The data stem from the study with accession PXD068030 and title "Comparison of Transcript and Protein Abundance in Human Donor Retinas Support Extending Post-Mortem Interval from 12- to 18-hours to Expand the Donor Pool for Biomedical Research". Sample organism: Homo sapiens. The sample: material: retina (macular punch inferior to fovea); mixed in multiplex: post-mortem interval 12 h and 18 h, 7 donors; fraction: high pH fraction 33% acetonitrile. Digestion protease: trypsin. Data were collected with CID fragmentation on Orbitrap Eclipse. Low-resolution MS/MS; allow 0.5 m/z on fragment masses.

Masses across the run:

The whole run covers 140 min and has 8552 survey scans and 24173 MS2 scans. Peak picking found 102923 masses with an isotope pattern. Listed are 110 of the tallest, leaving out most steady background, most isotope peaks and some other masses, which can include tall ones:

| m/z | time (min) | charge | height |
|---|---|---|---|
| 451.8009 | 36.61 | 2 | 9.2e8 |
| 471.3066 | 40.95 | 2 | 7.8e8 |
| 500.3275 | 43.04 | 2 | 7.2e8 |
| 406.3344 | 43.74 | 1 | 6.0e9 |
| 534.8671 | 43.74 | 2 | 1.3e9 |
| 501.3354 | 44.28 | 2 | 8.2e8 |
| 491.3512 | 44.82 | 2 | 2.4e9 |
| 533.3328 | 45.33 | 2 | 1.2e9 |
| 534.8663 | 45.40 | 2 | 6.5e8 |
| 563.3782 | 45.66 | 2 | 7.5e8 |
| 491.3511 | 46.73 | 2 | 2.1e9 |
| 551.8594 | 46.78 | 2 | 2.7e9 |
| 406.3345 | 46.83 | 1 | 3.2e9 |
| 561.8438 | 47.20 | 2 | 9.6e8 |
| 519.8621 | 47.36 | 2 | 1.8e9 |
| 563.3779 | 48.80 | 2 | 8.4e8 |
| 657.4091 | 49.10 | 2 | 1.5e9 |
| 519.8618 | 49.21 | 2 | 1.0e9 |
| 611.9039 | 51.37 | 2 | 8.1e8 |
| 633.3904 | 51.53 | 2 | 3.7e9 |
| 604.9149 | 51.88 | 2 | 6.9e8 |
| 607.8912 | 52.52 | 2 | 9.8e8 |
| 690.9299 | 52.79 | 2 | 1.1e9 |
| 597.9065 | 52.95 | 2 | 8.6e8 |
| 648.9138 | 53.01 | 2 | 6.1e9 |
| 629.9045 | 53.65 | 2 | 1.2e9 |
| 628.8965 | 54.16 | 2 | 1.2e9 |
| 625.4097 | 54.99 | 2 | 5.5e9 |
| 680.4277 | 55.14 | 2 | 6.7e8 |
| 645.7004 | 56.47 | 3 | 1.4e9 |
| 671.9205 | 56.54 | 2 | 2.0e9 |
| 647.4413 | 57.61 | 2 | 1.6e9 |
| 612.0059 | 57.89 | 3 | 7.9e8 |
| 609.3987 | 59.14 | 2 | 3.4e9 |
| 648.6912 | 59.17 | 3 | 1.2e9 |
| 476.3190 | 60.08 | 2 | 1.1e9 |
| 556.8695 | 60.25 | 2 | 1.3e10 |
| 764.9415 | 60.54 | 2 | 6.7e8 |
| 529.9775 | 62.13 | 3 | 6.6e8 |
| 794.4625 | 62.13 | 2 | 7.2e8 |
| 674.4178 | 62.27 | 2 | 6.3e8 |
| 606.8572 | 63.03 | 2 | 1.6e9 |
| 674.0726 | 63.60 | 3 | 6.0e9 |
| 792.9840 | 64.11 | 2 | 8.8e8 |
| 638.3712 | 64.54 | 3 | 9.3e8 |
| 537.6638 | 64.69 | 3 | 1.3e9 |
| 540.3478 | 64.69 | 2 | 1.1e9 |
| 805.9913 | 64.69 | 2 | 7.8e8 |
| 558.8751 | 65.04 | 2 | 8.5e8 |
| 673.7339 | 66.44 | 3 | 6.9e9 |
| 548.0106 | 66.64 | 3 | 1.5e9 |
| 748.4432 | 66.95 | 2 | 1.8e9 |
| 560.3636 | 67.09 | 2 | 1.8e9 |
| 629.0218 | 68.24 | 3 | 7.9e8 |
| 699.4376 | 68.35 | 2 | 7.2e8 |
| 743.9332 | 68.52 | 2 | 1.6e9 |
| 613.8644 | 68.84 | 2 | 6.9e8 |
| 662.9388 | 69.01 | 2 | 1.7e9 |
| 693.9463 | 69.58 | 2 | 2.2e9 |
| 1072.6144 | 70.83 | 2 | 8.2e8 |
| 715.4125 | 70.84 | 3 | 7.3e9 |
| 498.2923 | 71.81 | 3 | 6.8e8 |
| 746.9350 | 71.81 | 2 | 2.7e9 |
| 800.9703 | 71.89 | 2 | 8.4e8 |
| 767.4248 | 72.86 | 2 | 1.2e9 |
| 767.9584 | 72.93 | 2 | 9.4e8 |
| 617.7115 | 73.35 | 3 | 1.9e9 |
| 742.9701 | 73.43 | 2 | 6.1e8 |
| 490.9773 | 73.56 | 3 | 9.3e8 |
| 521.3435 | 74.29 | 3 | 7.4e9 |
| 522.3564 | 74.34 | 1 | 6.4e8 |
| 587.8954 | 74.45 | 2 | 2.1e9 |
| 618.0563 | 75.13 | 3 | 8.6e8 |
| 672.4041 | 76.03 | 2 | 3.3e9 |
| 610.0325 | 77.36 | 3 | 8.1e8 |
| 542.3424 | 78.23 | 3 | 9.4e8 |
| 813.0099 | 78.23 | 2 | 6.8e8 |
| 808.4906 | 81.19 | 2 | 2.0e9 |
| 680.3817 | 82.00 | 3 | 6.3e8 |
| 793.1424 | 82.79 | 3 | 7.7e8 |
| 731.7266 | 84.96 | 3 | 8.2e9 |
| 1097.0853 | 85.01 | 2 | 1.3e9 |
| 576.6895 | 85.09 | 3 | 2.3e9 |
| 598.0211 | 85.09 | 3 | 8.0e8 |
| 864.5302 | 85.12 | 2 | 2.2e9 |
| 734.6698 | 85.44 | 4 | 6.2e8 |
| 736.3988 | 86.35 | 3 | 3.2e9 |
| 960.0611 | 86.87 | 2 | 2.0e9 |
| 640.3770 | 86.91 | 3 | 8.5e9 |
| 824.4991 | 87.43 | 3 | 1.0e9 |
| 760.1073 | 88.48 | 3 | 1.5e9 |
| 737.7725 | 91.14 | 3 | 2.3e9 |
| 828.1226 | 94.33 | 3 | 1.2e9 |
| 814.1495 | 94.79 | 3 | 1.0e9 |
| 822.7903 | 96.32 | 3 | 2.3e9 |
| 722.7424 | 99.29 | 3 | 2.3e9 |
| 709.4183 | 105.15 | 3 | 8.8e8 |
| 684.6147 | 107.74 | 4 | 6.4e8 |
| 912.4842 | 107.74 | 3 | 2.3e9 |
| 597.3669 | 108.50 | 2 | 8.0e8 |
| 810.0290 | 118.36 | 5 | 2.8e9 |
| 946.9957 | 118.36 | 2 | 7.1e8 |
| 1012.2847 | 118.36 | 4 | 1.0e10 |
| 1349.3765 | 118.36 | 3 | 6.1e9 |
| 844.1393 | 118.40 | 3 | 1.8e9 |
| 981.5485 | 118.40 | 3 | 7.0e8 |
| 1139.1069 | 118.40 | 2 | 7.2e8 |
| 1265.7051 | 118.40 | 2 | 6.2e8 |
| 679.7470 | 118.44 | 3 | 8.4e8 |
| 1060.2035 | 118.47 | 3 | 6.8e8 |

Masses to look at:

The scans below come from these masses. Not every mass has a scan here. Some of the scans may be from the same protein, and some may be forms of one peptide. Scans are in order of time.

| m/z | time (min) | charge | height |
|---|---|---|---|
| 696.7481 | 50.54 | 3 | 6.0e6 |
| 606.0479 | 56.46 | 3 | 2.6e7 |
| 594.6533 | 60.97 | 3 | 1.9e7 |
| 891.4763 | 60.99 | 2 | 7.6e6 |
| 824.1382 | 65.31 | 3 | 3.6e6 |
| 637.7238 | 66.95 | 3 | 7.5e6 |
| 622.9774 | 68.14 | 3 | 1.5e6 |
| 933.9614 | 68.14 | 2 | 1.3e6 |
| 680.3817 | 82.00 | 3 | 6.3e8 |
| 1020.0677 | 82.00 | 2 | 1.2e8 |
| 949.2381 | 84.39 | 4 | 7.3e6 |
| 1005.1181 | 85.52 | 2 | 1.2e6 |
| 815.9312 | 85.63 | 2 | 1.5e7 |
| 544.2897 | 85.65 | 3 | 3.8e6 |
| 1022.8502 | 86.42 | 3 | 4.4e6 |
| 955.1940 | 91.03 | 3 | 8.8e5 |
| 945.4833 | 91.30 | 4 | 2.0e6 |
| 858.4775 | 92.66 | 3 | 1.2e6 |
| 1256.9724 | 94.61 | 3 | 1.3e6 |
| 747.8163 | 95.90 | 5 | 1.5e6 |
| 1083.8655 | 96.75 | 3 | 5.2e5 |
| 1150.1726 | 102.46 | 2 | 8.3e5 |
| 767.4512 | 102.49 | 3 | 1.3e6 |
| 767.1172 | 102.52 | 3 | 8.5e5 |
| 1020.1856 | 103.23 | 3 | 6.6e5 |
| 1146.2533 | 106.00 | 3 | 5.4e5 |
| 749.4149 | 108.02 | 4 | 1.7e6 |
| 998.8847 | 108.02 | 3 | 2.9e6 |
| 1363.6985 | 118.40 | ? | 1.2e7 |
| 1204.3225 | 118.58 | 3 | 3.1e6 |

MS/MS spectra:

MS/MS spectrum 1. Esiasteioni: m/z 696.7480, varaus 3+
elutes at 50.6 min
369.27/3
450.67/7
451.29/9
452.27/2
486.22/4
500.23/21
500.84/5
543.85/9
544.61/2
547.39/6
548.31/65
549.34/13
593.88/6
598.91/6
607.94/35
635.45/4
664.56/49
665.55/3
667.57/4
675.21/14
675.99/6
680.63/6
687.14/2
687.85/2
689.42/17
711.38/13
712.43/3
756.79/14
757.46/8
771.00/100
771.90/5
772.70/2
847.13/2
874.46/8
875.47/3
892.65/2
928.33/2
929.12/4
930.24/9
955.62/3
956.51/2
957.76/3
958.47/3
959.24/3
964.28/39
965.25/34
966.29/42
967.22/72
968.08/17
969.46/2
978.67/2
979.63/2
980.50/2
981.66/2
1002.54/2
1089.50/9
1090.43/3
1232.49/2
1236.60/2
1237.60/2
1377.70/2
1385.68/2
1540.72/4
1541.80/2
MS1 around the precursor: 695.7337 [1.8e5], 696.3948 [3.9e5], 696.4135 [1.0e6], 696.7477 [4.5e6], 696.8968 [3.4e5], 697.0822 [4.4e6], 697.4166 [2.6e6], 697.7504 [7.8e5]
Top candidate: (+304.21)-K(+304.21)YVSQYYPK(+304.21), 99%
Source protein: Heterochromatin protein 1-binding protein 3 (HP1BP3, Q5SSJ5)
Matched peaks:
451.29,y1+
548.31,y2+
711.38,y3+
874.46,y4+
1002.54,y5+
1089.50,y6+
369.27,b1++
450.67,b2++
500.23,b3++
543.85,b4++
607.94,b5++
1377.70,b6+
689.42,b6++
1540.72,b7+
771.00,b7++
598.91,b5-H2O++
452.27,y1+ 13C
549.34,y2+ 13C
712.43,y3+ 13C
875.47,y4+ 13C
1090.43,y6+ 13C
1541.80,b7+ 13C

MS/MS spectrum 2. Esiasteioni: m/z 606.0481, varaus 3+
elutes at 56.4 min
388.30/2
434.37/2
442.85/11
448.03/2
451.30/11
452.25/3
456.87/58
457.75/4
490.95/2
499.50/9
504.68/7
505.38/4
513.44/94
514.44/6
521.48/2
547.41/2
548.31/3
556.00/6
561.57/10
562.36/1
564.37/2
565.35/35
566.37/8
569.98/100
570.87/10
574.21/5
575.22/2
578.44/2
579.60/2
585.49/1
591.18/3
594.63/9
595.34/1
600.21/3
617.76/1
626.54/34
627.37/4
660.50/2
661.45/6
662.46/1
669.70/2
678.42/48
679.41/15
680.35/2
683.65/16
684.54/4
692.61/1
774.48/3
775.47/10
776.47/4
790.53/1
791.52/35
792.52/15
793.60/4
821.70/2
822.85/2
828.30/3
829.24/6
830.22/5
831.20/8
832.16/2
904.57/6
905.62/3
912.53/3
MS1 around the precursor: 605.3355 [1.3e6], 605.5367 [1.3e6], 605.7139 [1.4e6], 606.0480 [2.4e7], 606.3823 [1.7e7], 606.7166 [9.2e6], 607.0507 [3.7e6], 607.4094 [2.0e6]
Top candidate: (+304.21)-GVISNHLILNK(+304.21), 99%
Source protein: Matrin-3 (MATR3, P43243)
Matched peaks:
451.30,y1+
565.35,y2+
678.42,y3+
791.52,y4+
904.57,y5+
578.44,y7++
775.47,b5+
912.53,b6+
456.87,b6++
513.44,b7++
569.98,b8++
626.54,b9++
683.65,b10++
548.31,y2-NH3+
774.48,y4-NH3+
452.25,y1+ 13C
566.37,y2+ 13C
679.41,y3+ 13C
776.47,b5+ 13C
792.52,y4+ 13C
905.62,y5+ 13C

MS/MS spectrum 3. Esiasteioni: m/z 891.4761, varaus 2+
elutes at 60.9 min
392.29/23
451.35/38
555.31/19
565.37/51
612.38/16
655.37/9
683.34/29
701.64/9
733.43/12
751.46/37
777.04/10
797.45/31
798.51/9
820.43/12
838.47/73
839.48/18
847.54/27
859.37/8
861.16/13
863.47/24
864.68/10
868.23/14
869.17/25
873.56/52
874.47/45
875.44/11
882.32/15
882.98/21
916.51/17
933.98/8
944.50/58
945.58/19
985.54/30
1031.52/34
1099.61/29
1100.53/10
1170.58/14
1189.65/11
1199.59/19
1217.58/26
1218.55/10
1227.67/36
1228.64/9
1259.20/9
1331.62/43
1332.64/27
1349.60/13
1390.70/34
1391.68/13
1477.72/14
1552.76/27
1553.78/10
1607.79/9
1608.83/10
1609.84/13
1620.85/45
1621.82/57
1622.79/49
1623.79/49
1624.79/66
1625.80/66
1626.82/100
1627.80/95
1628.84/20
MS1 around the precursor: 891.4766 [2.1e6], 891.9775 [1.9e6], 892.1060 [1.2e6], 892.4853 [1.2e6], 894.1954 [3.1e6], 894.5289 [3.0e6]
Top candidate: (+304.21)-SYGANFSWNK(+304.21), 99%
Source protein: NADH dehydrogenase [ubiquinone] iron-sulfur protein 4, mitochondrial (NDUFS4, O43181)
Matched peaks:
451.35,y1+
565.37,y2+
751.46,y3+
838.47,y4+
985.54,y5+
1099.61,y6+
1170.58,y7+
1227.67,y8+
1390.70,y9+
392.29,b1+
555.31,b2+
612.38,b3+
683.34,b4+
797.45,b5+
944.50,b6+
1031.52,b7+
1217.58,b8+
1331.62,b9+
733.43,y3-H2O+
820.43,y4-H2O+
1199.59,b8-H2O+
655.37,a4+
916.51,a6+
1189.65,a8+
882.32,precursor-H2O++
798.51,b5+ 13C
839.48,y4+ 13C
945.58,b6+ 13C
1100.53,y6+ 13C
1218.55,b8+ 13C
1228.64,y8+ 13C
1332.64,b9+ 13C
1391.68,y9+ 13C

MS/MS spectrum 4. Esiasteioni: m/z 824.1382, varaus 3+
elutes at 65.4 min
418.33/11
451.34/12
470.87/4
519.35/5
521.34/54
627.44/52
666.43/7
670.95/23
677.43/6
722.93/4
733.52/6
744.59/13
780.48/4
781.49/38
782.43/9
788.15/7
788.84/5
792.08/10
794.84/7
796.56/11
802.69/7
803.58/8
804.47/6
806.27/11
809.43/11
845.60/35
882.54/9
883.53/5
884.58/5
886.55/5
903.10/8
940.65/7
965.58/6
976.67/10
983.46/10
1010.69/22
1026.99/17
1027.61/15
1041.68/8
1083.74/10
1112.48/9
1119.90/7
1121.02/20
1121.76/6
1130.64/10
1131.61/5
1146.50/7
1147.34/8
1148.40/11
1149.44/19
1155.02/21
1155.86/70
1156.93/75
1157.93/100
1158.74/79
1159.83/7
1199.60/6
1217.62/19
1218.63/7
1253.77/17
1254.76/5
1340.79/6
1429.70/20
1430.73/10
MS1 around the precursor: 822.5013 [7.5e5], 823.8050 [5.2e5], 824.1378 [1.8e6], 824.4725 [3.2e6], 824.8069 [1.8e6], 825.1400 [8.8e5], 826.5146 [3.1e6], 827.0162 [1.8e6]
Top candidate: (+304.21)-LTFDTTFSPN(+0.98)TGK(+304.21)K(+304.21), 99%
Source protein: Non-selective voltage-gated ion channel VDAC2 (VDAC2, P45880)
Matched peaks:
451.34,y1+
940.65,y3+
470.87,y3++
1041.68,y4+
521.34,y4++
1156.93,y5+
1253.77,y6+
627.44,y6++
1340.79,y7+
670.95,y7++
744.59,y8++
845.60,y10++
903.10,y11++
976.67,y12++
1026.99,y13++
418.33,b1+
519.35,b2+
666.43,b3+
781.49,b4+
882.54,b5+
983.46,b6+
1130.64,b7+
1217.62,b8+
1429.70,b10+
1010.69,b13++
965.58,b6-H2O+
1199.60,b8-H2O+
782.43,b4+ 13C
1131.61,b7+ 13C
1218.63,b8+ 13C
1254.76,y6+ 13C
1430.73,b10+ 13C

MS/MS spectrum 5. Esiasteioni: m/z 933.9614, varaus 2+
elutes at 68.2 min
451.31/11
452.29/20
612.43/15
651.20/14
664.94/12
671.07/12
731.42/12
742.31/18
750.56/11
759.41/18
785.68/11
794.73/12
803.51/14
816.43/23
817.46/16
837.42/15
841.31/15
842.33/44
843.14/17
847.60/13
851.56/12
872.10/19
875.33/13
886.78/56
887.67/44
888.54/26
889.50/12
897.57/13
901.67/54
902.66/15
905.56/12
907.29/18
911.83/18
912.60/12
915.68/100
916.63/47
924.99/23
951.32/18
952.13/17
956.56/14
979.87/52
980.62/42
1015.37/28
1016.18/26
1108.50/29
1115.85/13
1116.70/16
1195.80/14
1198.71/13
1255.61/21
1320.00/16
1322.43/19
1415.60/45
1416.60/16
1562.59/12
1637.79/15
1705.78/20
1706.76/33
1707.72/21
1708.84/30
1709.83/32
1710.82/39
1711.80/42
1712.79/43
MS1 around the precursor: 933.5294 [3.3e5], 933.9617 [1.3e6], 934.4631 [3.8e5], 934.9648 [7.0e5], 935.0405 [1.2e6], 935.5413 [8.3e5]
Top candidate: (+304.21)-FC(+57.02)FGITSVC(+57.02)QSTR, 85% or other, 15%
Source protein: Basement membrane-specific heparan sulfate proteoglycan core protein (HSPG2, P98160)
Matched peaks:
651.20,y5+
837.42,y7+
1108.50,y10+
1255.61,y11+
1415.60,y12+
452.29,b1+
612.43,b2+
759.41,b3+
816.43,b4+
1198.71,b8-H2O+
731.42,a3+
924.99,precursor-H2O++
1416.60,y12+ 13C

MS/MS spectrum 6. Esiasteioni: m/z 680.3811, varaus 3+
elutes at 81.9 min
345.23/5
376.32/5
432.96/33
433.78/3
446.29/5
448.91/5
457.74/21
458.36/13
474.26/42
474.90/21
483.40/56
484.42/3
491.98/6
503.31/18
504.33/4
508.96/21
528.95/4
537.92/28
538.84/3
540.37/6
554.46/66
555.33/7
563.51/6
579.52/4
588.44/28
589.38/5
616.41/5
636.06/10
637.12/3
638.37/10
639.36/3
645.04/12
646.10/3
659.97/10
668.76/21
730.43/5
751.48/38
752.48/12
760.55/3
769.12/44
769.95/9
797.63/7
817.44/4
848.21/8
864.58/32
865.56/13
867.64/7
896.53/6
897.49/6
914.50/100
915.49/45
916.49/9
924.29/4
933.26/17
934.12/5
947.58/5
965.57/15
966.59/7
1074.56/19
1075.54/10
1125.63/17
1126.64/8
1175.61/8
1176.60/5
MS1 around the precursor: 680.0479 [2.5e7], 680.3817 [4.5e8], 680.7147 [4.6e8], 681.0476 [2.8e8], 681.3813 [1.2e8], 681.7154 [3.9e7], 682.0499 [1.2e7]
Top candidate: (+304.21)-LGYILTC(+57.02)PSNLGTGLR, 99%
Source protein: Creatine kinase B-type (CKB, P12277) (or a close relative)
Matched peaks:
345.23,y3+
446.29,y4+
503.31,y5+
616.41,y6+
730.43,y7+
817.44,y8+
914.50,y9+
457.74,y9++
1074.56,y10+
537.92,y10++
1175.61,y11+
588.44,y11++
645.04,y12++
638.37,b3+
751.48,b4+
864.58,b5+
432.96,b5++
965.57,b6+
483.40,b6++
1125.63,b7+
769.12,b11++
797.63,b12++
933.26,b15++
896.53,y9-H2O+
636.06,y12-H2O++
947.58,b6-H2O+
504.33,y5+ 13C
639.36,b3+ 13C
752.48,b4+ 13C
865.56,b5+ 13C
915.49,y9+ 13C
966.59,b6+ 13C
1075.54,y10+ 13C
1126.64,b7+ 13C
1176.60,y11+ 13C

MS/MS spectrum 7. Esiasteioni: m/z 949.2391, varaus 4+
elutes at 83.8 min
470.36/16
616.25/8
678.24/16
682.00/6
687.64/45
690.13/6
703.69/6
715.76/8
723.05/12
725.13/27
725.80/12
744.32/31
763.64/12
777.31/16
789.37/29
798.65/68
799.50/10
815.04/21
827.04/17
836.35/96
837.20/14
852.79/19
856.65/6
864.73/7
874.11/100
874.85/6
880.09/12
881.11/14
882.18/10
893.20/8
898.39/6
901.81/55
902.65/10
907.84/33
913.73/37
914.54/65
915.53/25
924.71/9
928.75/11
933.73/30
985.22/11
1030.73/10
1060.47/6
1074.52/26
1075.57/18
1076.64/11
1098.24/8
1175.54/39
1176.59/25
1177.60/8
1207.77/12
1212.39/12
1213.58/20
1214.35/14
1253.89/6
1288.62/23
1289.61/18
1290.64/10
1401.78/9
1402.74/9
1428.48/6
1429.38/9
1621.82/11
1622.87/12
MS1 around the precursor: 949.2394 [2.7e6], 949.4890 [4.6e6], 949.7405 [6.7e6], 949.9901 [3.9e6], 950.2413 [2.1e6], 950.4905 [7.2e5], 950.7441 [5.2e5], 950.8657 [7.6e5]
Compared with scan 6, the neutral mass is about 1754.81 Da heavier. Recurring here: scan 6's y9+, y10+ and y11+.
Top candidate: (+304.21)-SK(+304.21)DYEFM(+15.99)WNPHLGYILTC(+57.02)PSNLGTGLR, 99%
Source protein: Creatine kinase B-type (CKB, P12277)
Matched peaks:
914.54,y9+
1074.52,y10+
1175.54,y11+
1288.62,y12+
1401.78,y13+
1621.82,y15+
985.22,y18++
898.39,y23+++
1428.48,y24++
470.36,b3++
690.13,b6++
763.64,b7++
856.65,b8++
913.73,b9++
1030.73,b11++
744.32,b13+++
798.65,b14+++
1253.89,b15++
836.35,b15+++
874.11,b16+++
907.84,b17+++
1060.47,b21+++
1098.24,b22+++
1213.58,b5-H2O+
915.53,y9+ 13C
1075.57,y10+ 13C
1176.59,y11+ 13C
1289.61,y12+ 13C
1402.74,y13+ 13C
1622.87,y15+ 13C

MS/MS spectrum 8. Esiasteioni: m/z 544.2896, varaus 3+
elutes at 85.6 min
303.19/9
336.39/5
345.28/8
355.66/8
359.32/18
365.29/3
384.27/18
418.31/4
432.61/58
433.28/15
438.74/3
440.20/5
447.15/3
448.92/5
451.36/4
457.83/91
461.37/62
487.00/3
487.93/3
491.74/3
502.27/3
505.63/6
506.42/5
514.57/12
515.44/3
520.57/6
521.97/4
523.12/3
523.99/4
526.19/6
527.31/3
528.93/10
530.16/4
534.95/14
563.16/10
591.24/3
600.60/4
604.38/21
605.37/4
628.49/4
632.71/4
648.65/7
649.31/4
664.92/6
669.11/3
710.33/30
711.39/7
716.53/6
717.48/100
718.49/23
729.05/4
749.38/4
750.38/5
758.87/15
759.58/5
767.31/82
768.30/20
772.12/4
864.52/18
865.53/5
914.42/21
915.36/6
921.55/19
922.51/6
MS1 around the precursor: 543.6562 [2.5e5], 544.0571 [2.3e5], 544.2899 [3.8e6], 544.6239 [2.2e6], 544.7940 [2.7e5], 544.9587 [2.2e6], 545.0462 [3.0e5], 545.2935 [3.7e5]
Top candidate: (+304.21)-LWLFGYDEQR, 99%
Source protein: Ubiquitin-like-conjugating enzyme ATG3 (ATG3, Q9NT62)
Matched peaks:
303.19,y2+
710.33,y5+
355.66,y5++
767.31,y6+
384.27,y6++
914.42,y7+
457.83,y7++
514.57,y8++
418.31,b1+
604.38,b2+
717.48,b3+
359.32,b3++
864.52,b4+
921.55,b5+
461.37,b5++
605.37,b2+ 13C
711.39,y5+ 13C
718.49,b3+ 13C
768.30,y6+ 13C
865.53,b4+ 13C
915.36,y7+ 13C
922.51,b5+ 13C

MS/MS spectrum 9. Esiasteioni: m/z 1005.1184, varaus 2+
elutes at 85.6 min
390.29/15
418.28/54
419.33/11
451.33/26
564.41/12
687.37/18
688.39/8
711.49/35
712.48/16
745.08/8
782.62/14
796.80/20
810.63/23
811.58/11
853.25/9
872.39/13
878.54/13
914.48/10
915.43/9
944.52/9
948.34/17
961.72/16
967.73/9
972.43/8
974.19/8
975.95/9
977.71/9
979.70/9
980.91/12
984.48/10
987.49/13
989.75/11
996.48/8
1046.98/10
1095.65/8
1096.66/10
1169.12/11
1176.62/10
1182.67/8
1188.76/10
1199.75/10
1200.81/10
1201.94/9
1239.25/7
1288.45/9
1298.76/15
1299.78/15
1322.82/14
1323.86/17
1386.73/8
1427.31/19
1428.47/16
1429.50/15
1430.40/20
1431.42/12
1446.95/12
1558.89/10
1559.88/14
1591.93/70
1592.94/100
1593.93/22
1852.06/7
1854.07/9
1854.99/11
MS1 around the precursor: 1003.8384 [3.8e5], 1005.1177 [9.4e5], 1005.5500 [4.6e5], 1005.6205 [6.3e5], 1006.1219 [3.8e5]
Top candidate: (+304.21)-IPGDQVVSVVFIK(+304.21), 99%
Source protein: Basement membrane-specific heparan sulfate proteoglycan core protein (HSPG2, P98160)
Matched peaks:
451.33,y1+
564.41,y2+
711.49,y3+
810.63,y4+
1095.65,y7+
1322.82,y9+
1591.93,y12+
418.28,b1+
687.37,b4+
914.48,b6+
1199.75,b9+
1298.76,b10+
1558.89,b12+
1182.67,b9-NH3+
390.29,a1+
419.33,b1+ 13C
688.39,b4+ 13C
712.48,y3+ 13C
811.58,y4+ 13C
1299.78,b10+ 13C

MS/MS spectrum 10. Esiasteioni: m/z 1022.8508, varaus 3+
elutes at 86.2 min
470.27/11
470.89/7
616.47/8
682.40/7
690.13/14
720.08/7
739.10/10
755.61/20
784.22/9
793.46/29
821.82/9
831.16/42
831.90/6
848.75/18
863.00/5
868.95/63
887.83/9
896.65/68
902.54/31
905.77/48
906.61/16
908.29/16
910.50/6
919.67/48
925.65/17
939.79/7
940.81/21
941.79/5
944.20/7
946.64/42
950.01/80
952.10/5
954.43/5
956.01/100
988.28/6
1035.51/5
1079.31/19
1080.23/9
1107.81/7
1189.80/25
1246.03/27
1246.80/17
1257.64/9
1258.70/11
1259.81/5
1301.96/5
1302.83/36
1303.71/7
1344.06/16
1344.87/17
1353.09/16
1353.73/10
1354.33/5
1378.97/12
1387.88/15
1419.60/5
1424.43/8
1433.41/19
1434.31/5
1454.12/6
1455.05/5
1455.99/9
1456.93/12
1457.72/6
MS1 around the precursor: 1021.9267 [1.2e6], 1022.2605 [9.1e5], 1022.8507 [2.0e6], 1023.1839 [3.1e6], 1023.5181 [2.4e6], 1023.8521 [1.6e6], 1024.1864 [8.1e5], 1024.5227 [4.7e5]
Top candidate: (+304.21)-SK(+304.21)DYEFMWNPHLGYILTC(+57.02)PS, 99%
Source protein: Creatine kinase B-type (CKB, P12277)
Matched peaks:
910.50,y8+
1257.64,y11+
939.79,b3+
470.27,b3++
616.47,b5++
1378.97,b6+
755.61,b7++
848.75,b8++
905.77,b9++
1079.31,b12++
1107.81,b13++
739.10,b13+++
793.46,b14+++
1246.03,b15++
831.16,b15+++
868.95,b16+++
1353.09,b17++
902.54,b17+++
690.13,b6++ or y6+

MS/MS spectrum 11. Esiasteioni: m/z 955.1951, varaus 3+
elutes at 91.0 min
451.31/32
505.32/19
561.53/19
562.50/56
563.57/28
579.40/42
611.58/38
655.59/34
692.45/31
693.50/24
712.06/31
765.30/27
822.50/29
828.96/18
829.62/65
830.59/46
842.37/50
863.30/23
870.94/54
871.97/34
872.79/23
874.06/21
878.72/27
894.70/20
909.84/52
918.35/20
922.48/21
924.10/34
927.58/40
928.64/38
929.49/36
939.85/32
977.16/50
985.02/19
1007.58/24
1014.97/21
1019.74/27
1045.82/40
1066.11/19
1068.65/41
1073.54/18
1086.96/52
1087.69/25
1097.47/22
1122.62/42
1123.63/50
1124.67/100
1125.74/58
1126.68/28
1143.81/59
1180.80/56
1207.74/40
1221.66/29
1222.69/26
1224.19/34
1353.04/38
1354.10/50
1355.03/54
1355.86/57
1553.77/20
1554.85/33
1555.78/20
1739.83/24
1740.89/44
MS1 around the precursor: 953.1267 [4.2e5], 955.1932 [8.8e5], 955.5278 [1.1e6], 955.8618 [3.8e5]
Top candidate: (+304.21)-LSPYLEDVSGGMWPVVHIQK(+304.21), 99%
Source protein: Probable E3 ubiquitin-protein ligase HECTD4 (HECTD4, Q9Y4D8)
Matched peaks:
451.31,y1+
579.40,y2+
692.45,y3+
829.62,y4+
928.64,y5+
1124.67,y7+
505.32,b2+
1007.58,b6+
1122.62,b7+
1221.66,b8+
712.06,b11++
1553.77,b12+
1739.83,b13+
1086.96,b17++
985.02,y15-NH3++ or y15-H2O++
1125.74,y7+ 13C
1222.69,b8+ 13C

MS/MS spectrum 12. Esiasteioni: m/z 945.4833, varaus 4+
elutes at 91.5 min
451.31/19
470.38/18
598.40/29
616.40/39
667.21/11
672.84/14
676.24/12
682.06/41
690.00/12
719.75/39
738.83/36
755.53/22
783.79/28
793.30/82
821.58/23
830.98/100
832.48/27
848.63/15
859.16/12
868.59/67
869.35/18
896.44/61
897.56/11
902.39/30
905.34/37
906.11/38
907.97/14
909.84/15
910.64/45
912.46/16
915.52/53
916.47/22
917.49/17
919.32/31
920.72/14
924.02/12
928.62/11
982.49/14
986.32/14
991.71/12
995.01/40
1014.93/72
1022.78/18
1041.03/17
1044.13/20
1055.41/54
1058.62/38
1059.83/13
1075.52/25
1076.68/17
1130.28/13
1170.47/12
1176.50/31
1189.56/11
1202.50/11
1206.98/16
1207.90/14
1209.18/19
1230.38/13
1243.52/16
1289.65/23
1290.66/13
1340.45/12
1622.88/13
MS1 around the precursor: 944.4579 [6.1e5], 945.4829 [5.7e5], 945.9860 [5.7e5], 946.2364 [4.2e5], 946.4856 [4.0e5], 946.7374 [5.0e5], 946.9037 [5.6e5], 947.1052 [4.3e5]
Against scan 7, this peptide measures about 15.02 Da lighter. The peaks in common include that scan's b3++ and b6++. Moved by the same mass, divided by the ion's charge: that scan's b11++ to 1022.78, b13+++ to 738.83, b14+++ to 793.30, b15+++ to 830.98, b17+++ to 902.39.
Top candidate: (+304.21)-SK(+304.21)DYEFMWNPHLGYILTC(+57.02)PSN(+0.98)LGTGLR, 95%
Source protein: Creatine kinase B-type (CKB, P12277)
Matched peaks:
616.40,y6+
915.52,y9+
1075.52,y10+
1176.50,y11+
1289.65,y12+
783.79,y14++
1622.88,y15+
868.59,y16++
470.38,b3++
690.00,b6++
755.53,b7++
848.63,b8++
905.34,b9++
1022.78,b11++
738.83,b13+++
1189.56,b14++
793.30,b14+++
830.98,b15+++
902.39,b17+++
1055.41,b21+++
1202.50,b26+++
598.40,y6-H2O+
916.47,y9+ 13C
1076.68,y10+ 13C
1290.66,y12+ 13C

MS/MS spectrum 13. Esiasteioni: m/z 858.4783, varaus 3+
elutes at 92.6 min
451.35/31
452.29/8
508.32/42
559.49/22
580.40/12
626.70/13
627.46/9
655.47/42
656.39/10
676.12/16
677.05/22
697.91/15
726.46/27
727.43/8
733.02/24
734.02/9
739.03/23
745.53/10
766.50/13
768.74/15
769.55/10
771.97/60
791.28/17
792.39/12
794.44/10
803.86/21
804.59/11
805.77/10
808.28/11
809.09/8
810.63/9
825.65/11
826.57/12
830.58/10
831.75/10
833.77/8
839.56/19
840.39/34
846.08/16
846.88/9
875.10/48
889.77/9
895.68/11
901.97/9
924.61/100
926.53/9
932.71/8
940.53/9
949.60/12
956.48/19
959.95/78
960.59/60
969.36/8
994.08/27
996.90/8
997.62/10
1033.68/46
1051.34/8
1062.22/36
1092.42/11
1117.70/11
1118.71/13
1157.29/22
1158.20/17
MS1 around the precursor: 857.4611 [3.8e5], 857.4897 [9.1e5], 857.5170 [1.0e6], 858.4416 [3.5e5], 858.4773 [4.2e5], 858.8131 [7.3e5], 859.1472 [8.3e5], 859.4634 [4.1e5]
Top candidate: (+304.21)-QTFNPTDTNALVAAVAFGK(+304.21), 90%
Source protein: Mediator of RNA polymerase II transcription subunit 8 (MED8, Q96G25)
Matched peaks:
451.35,y1+
508.32,y2+
655.47,y3+
726.46,y4+
825.65,y5+
791.28,y13++
697.91,b10++
803.86,b12++
839.56,b13++
875.10,b14++
924.61,b15++
959.95,b16++
1033.68,b17++
1062.22,b18++
949.60,y7-H2O+
452.29,y1+ 13C
656.39,y3+ 13C
727.43,y4+ 13C

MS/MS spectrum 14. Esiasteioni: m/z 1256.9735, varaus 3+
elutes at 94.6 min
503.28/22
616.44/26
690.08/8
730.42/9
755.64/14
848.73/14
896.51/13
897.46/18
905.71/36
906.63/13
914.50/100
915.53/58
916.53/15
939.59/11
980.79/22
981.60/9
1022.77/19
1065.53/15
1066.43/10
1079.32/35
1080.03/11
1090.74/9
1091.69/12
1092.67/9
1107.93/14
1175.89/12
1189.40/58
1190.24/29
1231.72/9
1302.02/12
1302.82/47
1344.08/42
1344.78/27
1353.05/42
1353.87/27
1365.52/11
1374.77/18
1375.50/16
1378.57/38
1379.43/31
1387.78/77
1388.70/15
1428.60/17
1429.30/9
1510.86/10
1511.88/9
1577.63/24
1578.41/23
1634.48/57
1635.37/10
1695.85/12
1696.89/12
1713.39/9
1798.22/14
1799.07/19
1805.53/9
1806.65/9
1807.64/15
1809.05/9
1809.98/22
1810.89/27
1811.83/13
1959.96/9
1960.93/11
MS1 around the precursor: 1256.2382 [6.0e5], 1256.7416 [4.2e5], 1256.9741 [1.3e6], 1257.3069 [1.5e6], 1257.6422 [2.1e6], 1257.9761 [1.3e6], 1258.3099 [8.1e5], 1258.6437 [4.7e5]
Relative to scan 12, this peptide measures about 10.01 Da lighter. Shared peaks include that scan's b6++, b7++, b8++, b9++, b11++, b14++ and y6+. Moved by the same mass: that scan's y10+ to 1065.53.
Top candidate: (+304.21)-SK(+304.21)DYEFMWNPHLGYILTC(+47.98)PSNLGTGLR, 90%
Source protein: Creatine kinase B-type (CKB, P12277)
Matched peaks:
503.28,y5+
616.44,y6+
730.42,y7+
914.50,y9+
1065.53,y10+
1959.96,y18+
980.79,y18++
939.59,b3+
1231.72,b5+
1378.57,b6+
690.08,b6++
755.64,b7++
1695.85,b8+
848.73,b8++
1809.98,b9+
905.71,b9++
1022.77,b11++
1079.32,b12++
1107.93,b13++
1189.40,b14++
1302.02,b16++
1353.05,b17++
1428.60,b18++
1577.63,b21++
1798.22,b26++
897.46,y9-NH3+
1344.08,b17-H2O++ or b17-NH3++
915.53,y9+ 13C
1066.43,y10+ 13C
1379.43,b6+ 13C
1696.89,b8+ 13C
1810.89,b9+ 13C
1960.93,y18+ 13C

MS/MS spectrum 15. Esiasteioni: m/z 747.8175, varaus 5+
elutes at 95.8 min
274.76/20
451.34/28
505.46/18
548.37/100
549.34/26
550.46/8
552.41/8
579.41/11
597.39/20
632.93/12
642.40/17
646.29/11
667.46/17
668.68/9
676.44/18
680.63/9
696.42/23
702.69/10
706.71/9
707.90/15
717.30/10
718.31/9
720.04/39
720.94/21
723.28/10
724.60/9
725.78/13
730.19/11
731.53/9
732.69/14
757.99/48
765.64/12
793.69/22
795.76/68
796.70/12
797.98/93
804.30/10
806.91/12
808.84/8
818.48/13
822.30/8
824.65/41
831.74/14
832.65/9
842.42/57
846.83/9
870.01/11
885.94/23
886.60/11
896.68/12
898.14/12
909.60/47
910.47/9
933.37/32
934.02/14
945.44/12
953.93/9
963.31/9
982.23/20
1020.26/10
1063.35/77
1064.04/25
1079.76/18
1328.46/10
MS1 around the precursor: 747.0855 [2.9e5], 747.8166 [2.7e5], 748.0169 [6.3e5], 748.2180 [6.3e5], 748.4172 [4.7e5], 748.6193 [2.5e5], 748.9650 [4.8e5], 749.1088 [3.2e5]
Top candidate: (+304.21)-SGEK(+304.21)PLLGGSLM(+15.99)EYAILSAIAAM(+15.99)NEPK(+304.21), 99%
Source protein: Heterochromatin protein 1-binding protein 3 (HP1BP3, Q5SSJ5)
Matched peaks:
451.34,y1+
548.37,y2+
274.76,y2++
505.46,y6++
597.39,y8++
632.93,y9++
676.44,y10++
667.46,b7++
724.60,b9++
1328.46,b20++
824.65,b11++ or y13++
1079.76,b15++ or a5+
549.34,y2+ 13C

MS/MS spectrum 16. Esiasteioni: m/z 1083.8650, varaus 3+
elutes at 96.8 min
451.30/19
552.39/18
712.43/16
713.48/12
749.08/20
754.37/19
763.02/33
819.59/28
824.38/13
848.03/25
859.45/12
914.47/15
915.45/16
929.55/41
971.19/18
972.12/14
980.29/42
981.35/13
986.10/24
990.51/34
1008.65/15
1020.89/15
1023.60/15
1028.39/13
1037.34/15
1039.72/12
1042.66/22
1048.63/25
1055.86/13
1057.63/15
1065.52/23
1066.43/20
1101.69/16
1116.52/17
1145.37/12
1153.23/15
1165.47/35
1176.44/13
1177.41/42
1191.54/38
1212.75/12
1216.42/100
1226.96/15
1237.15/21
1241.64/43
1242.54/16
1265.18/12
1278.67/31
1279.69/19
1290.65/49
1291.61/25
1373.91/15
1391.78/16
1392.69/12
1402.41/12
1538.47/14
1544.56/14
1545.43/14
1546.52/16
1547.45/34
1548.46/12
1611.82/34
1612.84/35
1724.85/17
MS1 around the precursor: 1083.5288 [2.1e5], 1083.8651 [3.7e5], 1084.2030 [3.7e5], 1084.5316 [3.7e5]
Against scan 14, the neutral mass is about 519.33 Da lighter. Recurring here: that scan's y9+ and y10+. Moved by the same mass, divided by the ion's charge: that scan's b5+ to 712.43 (b3+ here), b6+ to 859.45 (b4+ here), b8+ to 1176.44 (b6+ here), b9+ to 1290.65 (b7+ here), b11++ to 763.02 (b9++ here).
Top candidate: (+304.21)-DYEFMWNPHLGYILTC(+47.98)PSNLGTGLR, 90%
Source protein: Creatine kinase B-type (CKB, P12277)
Matched peaks:
914.47,y9+
1065.52,y10+
980.29,y18++
712.43,b3+
859.45,b4+
990.51,b5+
1176.44,b6+
1290.65,b7+
763.02,b9++
819.59,b10++
848.03,b11++
929.55,b12++
986.10,b13++
1042.66,b14++
1538.47,b24++
1066.43,y10+ 13C
1291.61,b7+ 13C

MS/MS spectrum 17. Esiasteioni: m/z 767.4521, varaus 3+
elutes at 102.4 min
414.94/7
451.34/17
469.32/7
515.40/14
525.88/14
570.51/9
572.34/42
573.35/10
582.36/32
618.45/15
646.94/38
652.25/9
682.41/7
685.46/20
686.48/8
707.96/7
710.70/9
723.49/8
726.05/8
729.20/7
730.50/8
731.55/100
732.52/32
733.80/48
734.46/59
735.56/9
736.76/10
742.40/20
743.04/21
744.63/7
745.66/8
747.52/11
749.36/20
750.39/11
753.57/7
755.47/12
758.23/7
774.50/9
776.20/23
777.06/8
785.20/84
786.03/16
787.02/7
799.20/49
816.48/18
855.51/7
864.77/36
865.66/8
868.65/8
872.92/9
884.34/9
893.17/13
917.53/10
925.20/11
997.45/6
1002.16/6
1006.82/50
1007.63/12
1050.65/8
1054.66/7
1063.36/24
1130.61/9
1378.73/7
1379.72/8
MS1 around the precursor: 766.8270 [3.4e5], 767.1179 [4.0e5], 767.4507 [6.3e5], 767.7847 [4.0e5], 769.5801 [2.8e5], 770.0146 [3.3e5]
Top candidate: (+304.21)-TIVLPPLTDQTMIGNLLR as its M+1 isotope, 99%
Source protein: Protein unc-13 homolog A (UNC13A, Q9UPW8)
Matched peaks:
515.40,y4+
572.34,y5+
685.46,y6+
816.48,y7+
917.53,y8+
736.76,y13++
785.20,y14++
618.45,b3+
731.55,b4+
570.51,b8++
742.40,b11++
864.77,b13++
893.17,b14++
1006.82,b16++
1063.36,b17++
733.80,b11-H2O++
799.20,b12-H2O++
855.51,b13-H2O++
573.35,y5+ 13C
686.48,y6+ 13C
732.52,b4+ 13C

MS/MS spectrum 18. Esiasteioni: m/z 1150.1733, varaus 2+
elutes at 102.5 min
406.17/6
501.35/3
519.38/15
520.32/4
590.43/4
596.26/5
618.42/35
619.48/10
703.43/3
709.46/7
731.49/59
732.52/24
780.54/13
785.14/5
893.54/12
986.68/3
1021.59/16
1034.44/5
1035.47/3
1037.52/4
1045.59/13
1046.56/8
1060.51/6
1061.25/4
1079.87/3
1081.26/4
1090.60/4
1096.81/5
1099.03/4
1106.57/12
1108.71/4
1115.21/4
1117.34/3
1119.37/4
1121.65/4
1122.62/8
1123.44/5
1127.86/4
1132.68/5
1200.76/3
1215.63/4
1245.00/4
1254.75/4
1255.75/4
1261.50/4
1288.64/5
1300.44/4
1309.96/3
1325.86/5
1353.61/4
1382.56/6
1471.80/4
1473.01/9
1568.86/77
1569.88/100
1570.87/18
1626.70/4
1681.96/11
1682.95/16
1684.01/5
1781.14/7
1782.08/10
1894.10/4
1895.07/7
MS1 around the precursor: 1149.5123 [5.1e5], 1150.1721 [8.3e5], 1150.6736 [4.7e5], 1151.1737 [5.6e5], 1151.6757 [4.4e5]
Top candidate: (+304.21)-TIVLPPLTDQTMIGNLLR, 90%
Source protein: Protein unc-13 homolog A (UNC13A, Q9UPW8)
Matched peaks:
1045.59,y9+
1471.80,y13+
1568.86,y14+
785.14,y14++
1681.96,y15+
1781.14,y16+
1894.10,y17+
406.17,b1+
519.38,b2+
618.42,b3+
731.49,b4+
1254.75,b9+
501.35,b2-H2O+
1021.59,b7-NH3+
1121.65,b8-H2O+
590.43,a3+
703.43,a4+
520.32,b2+ 13C
619.48,b3+ 13C
732.52,b4+ 13C
1046.56,y9+ 13C
1255.75,b9+ 13C

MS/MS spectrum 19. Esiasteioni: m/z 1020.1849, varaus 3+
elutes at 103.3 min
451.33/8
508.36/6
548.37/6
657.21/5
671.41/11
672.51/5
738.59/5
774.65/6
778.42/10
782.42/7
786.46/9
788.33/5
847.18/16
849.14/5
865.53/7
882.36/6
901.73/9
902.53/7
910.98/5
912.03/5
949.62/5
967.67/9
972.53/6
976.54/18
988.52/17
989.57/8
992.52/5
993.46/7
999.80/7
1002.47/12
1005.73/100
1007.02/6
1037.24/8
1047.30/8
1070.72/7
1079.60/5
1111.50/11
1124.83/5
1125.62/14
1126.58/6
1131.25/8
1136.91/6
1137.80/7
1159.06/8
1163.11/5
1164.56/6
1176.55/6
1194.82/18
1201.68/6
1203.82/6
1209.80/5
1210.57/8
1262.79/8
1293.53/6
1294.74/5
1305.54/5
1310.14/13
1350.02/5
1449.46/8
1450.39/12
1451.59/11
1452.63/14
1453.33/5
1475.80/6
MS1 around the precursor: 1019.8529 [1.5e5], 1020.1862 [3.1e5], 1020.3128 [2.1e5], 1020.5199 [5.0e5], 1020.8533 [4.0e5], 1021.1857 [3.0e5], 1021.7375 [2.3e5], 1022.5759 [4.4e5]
Top candidate: (+304.21)-C(+57.02)ALESWLESLQAQLHSDDYGK(+304.21), 99%
Source protein: Spectrin beta chain, non-erythrocytic 2 (SPTBN2, O15020)
Matched peaks:
451.33,y1+
671.41,y3+
786.46,y4+
988.52,y6+
1125.62,y7+
778.42,b4+
865.53,b5+
1164.56,b7+
847.18,b12++
910.98,b13++
967.67,b14++
1079.60,b16++
1194.82,b18++
1475.80,b10-H2O+
672.51,y3+ 13C
989.57,y6+ 13C
1126.58,y7+ 13C

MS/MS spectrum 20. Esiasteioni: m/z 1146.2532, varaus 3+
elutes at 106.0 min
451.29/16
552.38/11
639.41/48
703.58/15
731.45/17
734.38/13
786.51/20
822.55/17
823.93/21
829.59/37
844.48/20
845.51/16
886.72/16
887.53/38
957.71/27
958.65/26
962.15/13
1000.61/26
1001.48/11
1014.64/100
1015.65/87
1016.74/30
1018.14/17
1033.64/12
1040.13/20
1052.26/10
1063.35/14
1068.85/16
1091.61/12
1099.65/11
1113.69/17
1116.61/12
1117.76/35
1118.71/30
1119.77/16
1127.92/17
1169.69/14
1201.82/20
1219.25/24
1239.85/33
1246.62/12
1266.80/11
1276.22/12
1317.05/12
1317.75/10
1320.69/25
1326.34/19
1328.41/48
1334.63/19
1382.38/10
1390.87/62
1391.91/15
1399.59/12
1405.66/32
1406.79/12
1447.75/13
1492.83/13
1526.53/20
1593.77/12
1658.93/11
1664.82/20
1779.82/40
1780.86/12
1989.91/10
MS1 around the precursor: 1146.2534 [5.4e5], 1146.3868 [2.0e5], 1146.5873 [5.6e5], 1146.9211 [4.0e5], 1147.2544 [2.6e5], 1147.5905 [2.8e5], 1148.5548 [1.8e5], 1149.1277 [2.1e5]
Top candidate: (+304.21)-WENPLM(+15.99)GWASTADPLSNM(+15.99)VLTFSTK(+304.21), 99%
Source protein: NADH dehydrogenase [ubiquinone] iron-sulfur protein 4, mitochondrial (NDUFS4, O43181)
Matched peaks:
451.29,y1+
552.38,y2+
639.41,y3+
786.51,y4+
887.53,y5+
1000.61,y6+
1099.65,y7+
1246.62,y8+
1447.75,y10+
829.59,y12++
1052.26,y17++
734.38,b3+
1091.61,b6+
1334.63,b8+
1405.66,b9+
703.58,b9++
1492.83,b10+
1593.77,b11+
1664.82,b12+
1779.82,b13+
1989.91,b15+
1169.69,b18++
1219.25,b19++
1326.34,b21++
1399.59,b22++
823.93,b12-H2O++
1266.80,b20-H2O++
1390.87,b22-H2O++
1001.48,y6+ 13C
1406.79,b9+ 13C
1780.86,b13+ 13C

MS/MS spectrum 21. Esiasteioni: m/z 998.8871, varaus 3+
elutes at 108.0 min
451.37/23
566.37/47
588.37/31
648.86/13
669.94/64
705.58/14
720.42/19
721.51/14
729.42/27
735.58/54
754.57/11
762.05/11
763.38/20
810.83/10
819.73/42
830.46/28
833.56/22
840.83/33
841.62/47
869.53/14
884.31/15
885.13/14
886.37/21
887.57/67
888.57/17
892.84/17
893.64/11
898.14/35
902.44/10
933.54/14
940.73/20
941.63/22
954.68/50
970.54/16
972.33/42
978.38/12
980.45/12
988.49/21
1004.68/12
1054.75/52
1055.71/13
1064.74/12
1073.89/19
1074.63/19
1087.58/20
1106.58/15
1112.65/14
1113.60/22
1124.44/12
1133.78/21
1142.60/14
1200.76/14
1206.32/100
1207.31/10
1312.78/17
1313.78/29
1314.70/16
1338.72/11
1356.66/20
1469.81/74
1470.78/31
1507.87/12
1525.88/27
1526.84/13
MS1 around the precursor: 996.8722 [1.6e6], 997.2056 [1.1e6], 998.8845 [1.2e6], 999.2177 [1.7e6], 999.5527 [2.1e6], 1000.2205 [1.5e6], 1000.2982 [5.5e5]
Top candidate: (+304.21)-ASSAVLC(+57.02)LSYLPDILVTGTYDK(+304.21), 99%
Source protein: F-box/WD repeat-containing protein 9 (FBXW9, Q5XUX1)
Matched peaks:
451.37,y1+
566.37,y2+
729.42,y3+
830.46,y4+
887.57,y5+
988.49,y6+
1087.58,y7+
1200.76,y8+
1313.78,y9+
1525.88,y11+
763.38,y11++
819.73,y12++
720.42,b5+
833.56,b6+
1106.58,b8+
1356.66,b10+
1469.81,b11+
735.58,b11++
841.62,b13++
898.14,b14++
954.68,b15++
1054.75,b17++
1133.78,b19++
869.53,y5-H2O+
970.54,y6-H2O+
1507.87,y11-H2O+
754.57,y11-H2O++
1338.72,b10-H2O+
1206.32,b20-H2O++
888.57,y5+ 13C
1314.70,y9+ 13C
1470.78,b11+ 13C
1526.84,y11+ 13C

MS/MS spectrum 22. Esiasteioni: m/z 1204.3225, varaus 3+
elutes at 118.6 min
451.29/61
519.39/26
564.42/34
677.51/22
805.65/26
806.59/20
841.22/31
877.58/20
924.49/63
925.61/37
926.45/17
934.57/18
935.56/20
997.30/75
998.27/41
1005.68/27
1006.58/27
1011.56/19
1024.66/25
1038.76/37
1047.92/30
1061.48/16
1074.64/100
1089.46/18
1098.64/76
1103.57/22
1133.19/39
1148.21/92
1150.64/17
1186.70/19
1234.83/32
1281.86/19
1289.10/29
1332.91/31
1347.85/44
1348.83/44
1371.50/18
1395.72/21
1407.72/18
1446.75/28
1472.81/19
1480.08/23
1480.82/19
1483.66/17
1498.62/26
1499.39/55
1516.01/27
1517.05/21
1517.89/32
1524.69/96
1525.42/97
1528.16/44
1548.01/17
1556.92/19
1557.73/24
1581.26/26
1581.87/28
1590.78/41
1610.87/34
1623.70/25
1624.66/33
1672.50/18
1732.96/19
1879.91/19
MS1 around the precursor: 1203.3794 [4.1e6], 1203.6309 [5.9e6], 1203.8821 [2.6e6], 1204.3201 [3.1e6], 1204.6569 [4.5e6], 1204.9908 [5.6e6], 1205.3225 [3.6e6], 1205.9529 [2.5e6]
Top candidate: (+304.21)-FETLEPEMNTLAAQITAVNDIAEQLLK(+304.21), 99%
Source protein: Spectrin beta chain, non-erythrocytic 2 (SPTBN2, O15020)
Matched peaks:
451.29,y1+
564.42,y2+
677.51,y3+
934.57,y5+
1005.68,y6+
1347.85,y9+
1446.75,y10+
1517.89,y11+
1516.01,y25++
924.49,b5+
1150.64,b7+
1395.72,b9+
1879.91,b14+
997.30,b15++
1047.92,b16++
1524.69,b25++
1581.26,b26++
1038.76,b16-H2O++
805.65,y4+ or b11++
925.61,b5+ 13C
1348.83,y9+ 13C

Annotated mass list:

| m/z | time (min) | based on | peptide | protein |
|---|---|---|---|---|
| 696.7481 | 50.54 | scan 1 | (+304.21)-K(+304.21)YVSQYYPK(+304.21) | HP1BP3 |
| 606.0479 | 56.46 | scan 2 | (+304.21)-GVISNHLILNK(+304.21) | MATR3 |
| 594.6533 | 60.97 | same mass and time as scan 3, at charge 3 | (+304.21)-SYGANFSWNK(+304.21) | NDUFS4 |
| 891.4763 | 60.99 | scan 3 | (+304.21)-SYGANFSWNK(+304.21) | NDUFS4 |
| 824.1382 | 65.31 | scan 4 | (+304.21)-LTFDTTFSPN(+0.98)TGK(+304.21)K(+304.21) | VDAC2 |
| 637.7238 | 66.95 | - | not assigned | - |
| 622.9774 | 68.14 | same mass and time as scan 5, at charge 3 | (+304.21)-FC(+57.02)FGITSVC(+57.02)QSTR | HSPG2 |
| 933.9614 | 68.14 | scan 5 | (+304.21)-FC(+57.02)FGITSVC(+57.02)QSTR | HSPG2 |
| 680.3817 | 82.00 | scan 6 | (+304.21)-LGYILTC(+57.02)PSNLGTGLR | CKB (or a close relative) |
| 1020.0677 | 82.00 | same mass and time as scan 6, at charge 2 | (+304.21)-LGYILTC(+57.02)PSNLGTGLR | CKB (or a close relative) |
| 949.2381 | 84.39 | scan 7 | (+304.21)-SK(+304.21)DYEFM(+15.99)WNPHLGYILTC(+57.02)PSNLGTGLR | CKB |
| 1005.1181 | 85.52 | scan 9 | (+304.21)-IPGDQVVSVVFIK(+304.21) | HSPG2 |
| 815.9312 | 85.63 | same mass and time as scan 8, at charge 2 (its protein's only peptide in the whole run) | (+304.21)-LWLFGYDEQR | ATG3 (rests on one peptide) |
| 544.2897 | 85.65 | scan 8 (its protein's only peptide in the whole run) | (+304.21)-LWLFGYDEQR | ATG3 (rests on one peptide) |
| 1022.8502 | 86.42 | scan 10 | (+304.21)-SK(+304.21)DYEFMWNPHLGYILTC(+57.02)PS | CKB |
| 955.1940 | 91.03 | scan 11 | (+304.21)-LSPYLEDVSGGMWPVVHIQK(+304.21) | HECTD4 |
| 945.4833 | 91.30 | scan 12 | (+304.21)-SK(+304.21)DYEFMWNPHLGYILTC(+57.02)PSN(+0.98)LGTGLR | CKB |
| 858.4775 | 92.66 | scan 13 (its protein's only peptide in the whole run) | (+304.21)-QTFNPTDTNALVAAVAFGK(+304.21) | MED8 (rests on one peptide) |
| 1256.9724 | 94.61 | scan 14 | (+304.21)-SK(+304.21)DYEFMWNPHLGYILTC(+47.98)PSNLGTGLR | CKB |
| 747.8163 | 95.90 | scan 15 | (+304.21)-SGEK(+304.21)PLLGGSLM(+15.99)EYAILSAIAAM(+15.99)NEPK(+304.21) | HP1BP3 |
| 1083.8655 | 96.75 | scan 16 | (+304.21)-DYEFMWNPHLGYILTC(+47.98)PSNLGTGLR | CKB |
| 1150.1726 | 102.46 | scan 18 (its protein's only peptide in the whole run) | (+304.21)-TIVLPPLTDQTMIGNLLR | UNC13A (rests on one peptide) |
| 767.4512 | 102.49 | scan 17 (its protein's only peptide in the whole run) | (+304.21)-TIVLPPLTDQTMIGNLLR as its M+1 isotope | UNC13A (rests on one peptide) |
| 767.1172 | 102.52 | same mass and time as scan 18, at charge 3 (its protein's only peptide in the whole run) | (+304.21)-TIVLPPLTDQTMIGNLLR | UNC13A (rests on one peptide) |
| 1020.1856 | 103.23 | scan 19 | (+304.21)-C(+57.02)ALESWLESLQAQLHSDDYGK(+304.21) | SPTBN2 |
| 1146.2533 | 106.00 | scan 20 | (+304.21)-WENPLM(+15.99)GWASTADPLSNM(+15.99)VLTFSTK(+304.21) | NDUFS4 |
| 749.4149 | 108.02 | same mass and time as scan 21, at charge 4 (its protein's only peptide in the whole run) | (+304.21)-ASSAVLC(+57.02)LSYLPDILVTGTYDK(+304.21) | FBXW9 (rests on one peptide) |
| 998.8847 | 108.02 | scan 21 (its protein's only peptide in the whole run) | (+304.21)-ASSAVLC(+57.02)LSYLPDILVTGTYDK(+304.21) | FBXW9 (rests on one peptide) |
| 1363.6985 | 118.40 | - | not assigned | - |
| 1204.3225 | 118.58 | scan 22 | (+304.21)-FETLEPEMNTLAAQITAVNDIAEQLLK(+304.21) | SPTBN2 |

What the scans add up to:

- Scans 1 and 15: 2 peptides of Heterochromatin protein 1-binding protein 3 (HP1BP3, Q5SSJ5). These scans cover residues 283-291 and 331-357 of its 553 residues.
- Scans 3 and 20: 2 peptides of NADH dehydrogenase [ubiquinone] iron-sulfur protein 4, mitochondrial (NDUFS4, O43181). These scans cover residues 107-131 and 159-168 of its 175 residues.
- Scans 5 and 9: 2 peptides of Basement membrane-specific heparan sulfate proteoglycan core protein (HSPG2, P98160). These scans cover residues 126-138 and 522-534 of its 4391 residues.
- Scans 6, 7, 10, 12, 14 and 16: 4 peptides of Creatine kinase B-type (CKB, P12277). These scans cover residues 266-292 of its 381 residues. 1 of the peptides could also come from a close relative.
- Scans 19 and 22: 2 peptides of Spectrin beta chain, non-erythrocytic 2 (SPTBN2, O15020). These scans cover residues 894-920 and 1393-1413 of its 2390 residues.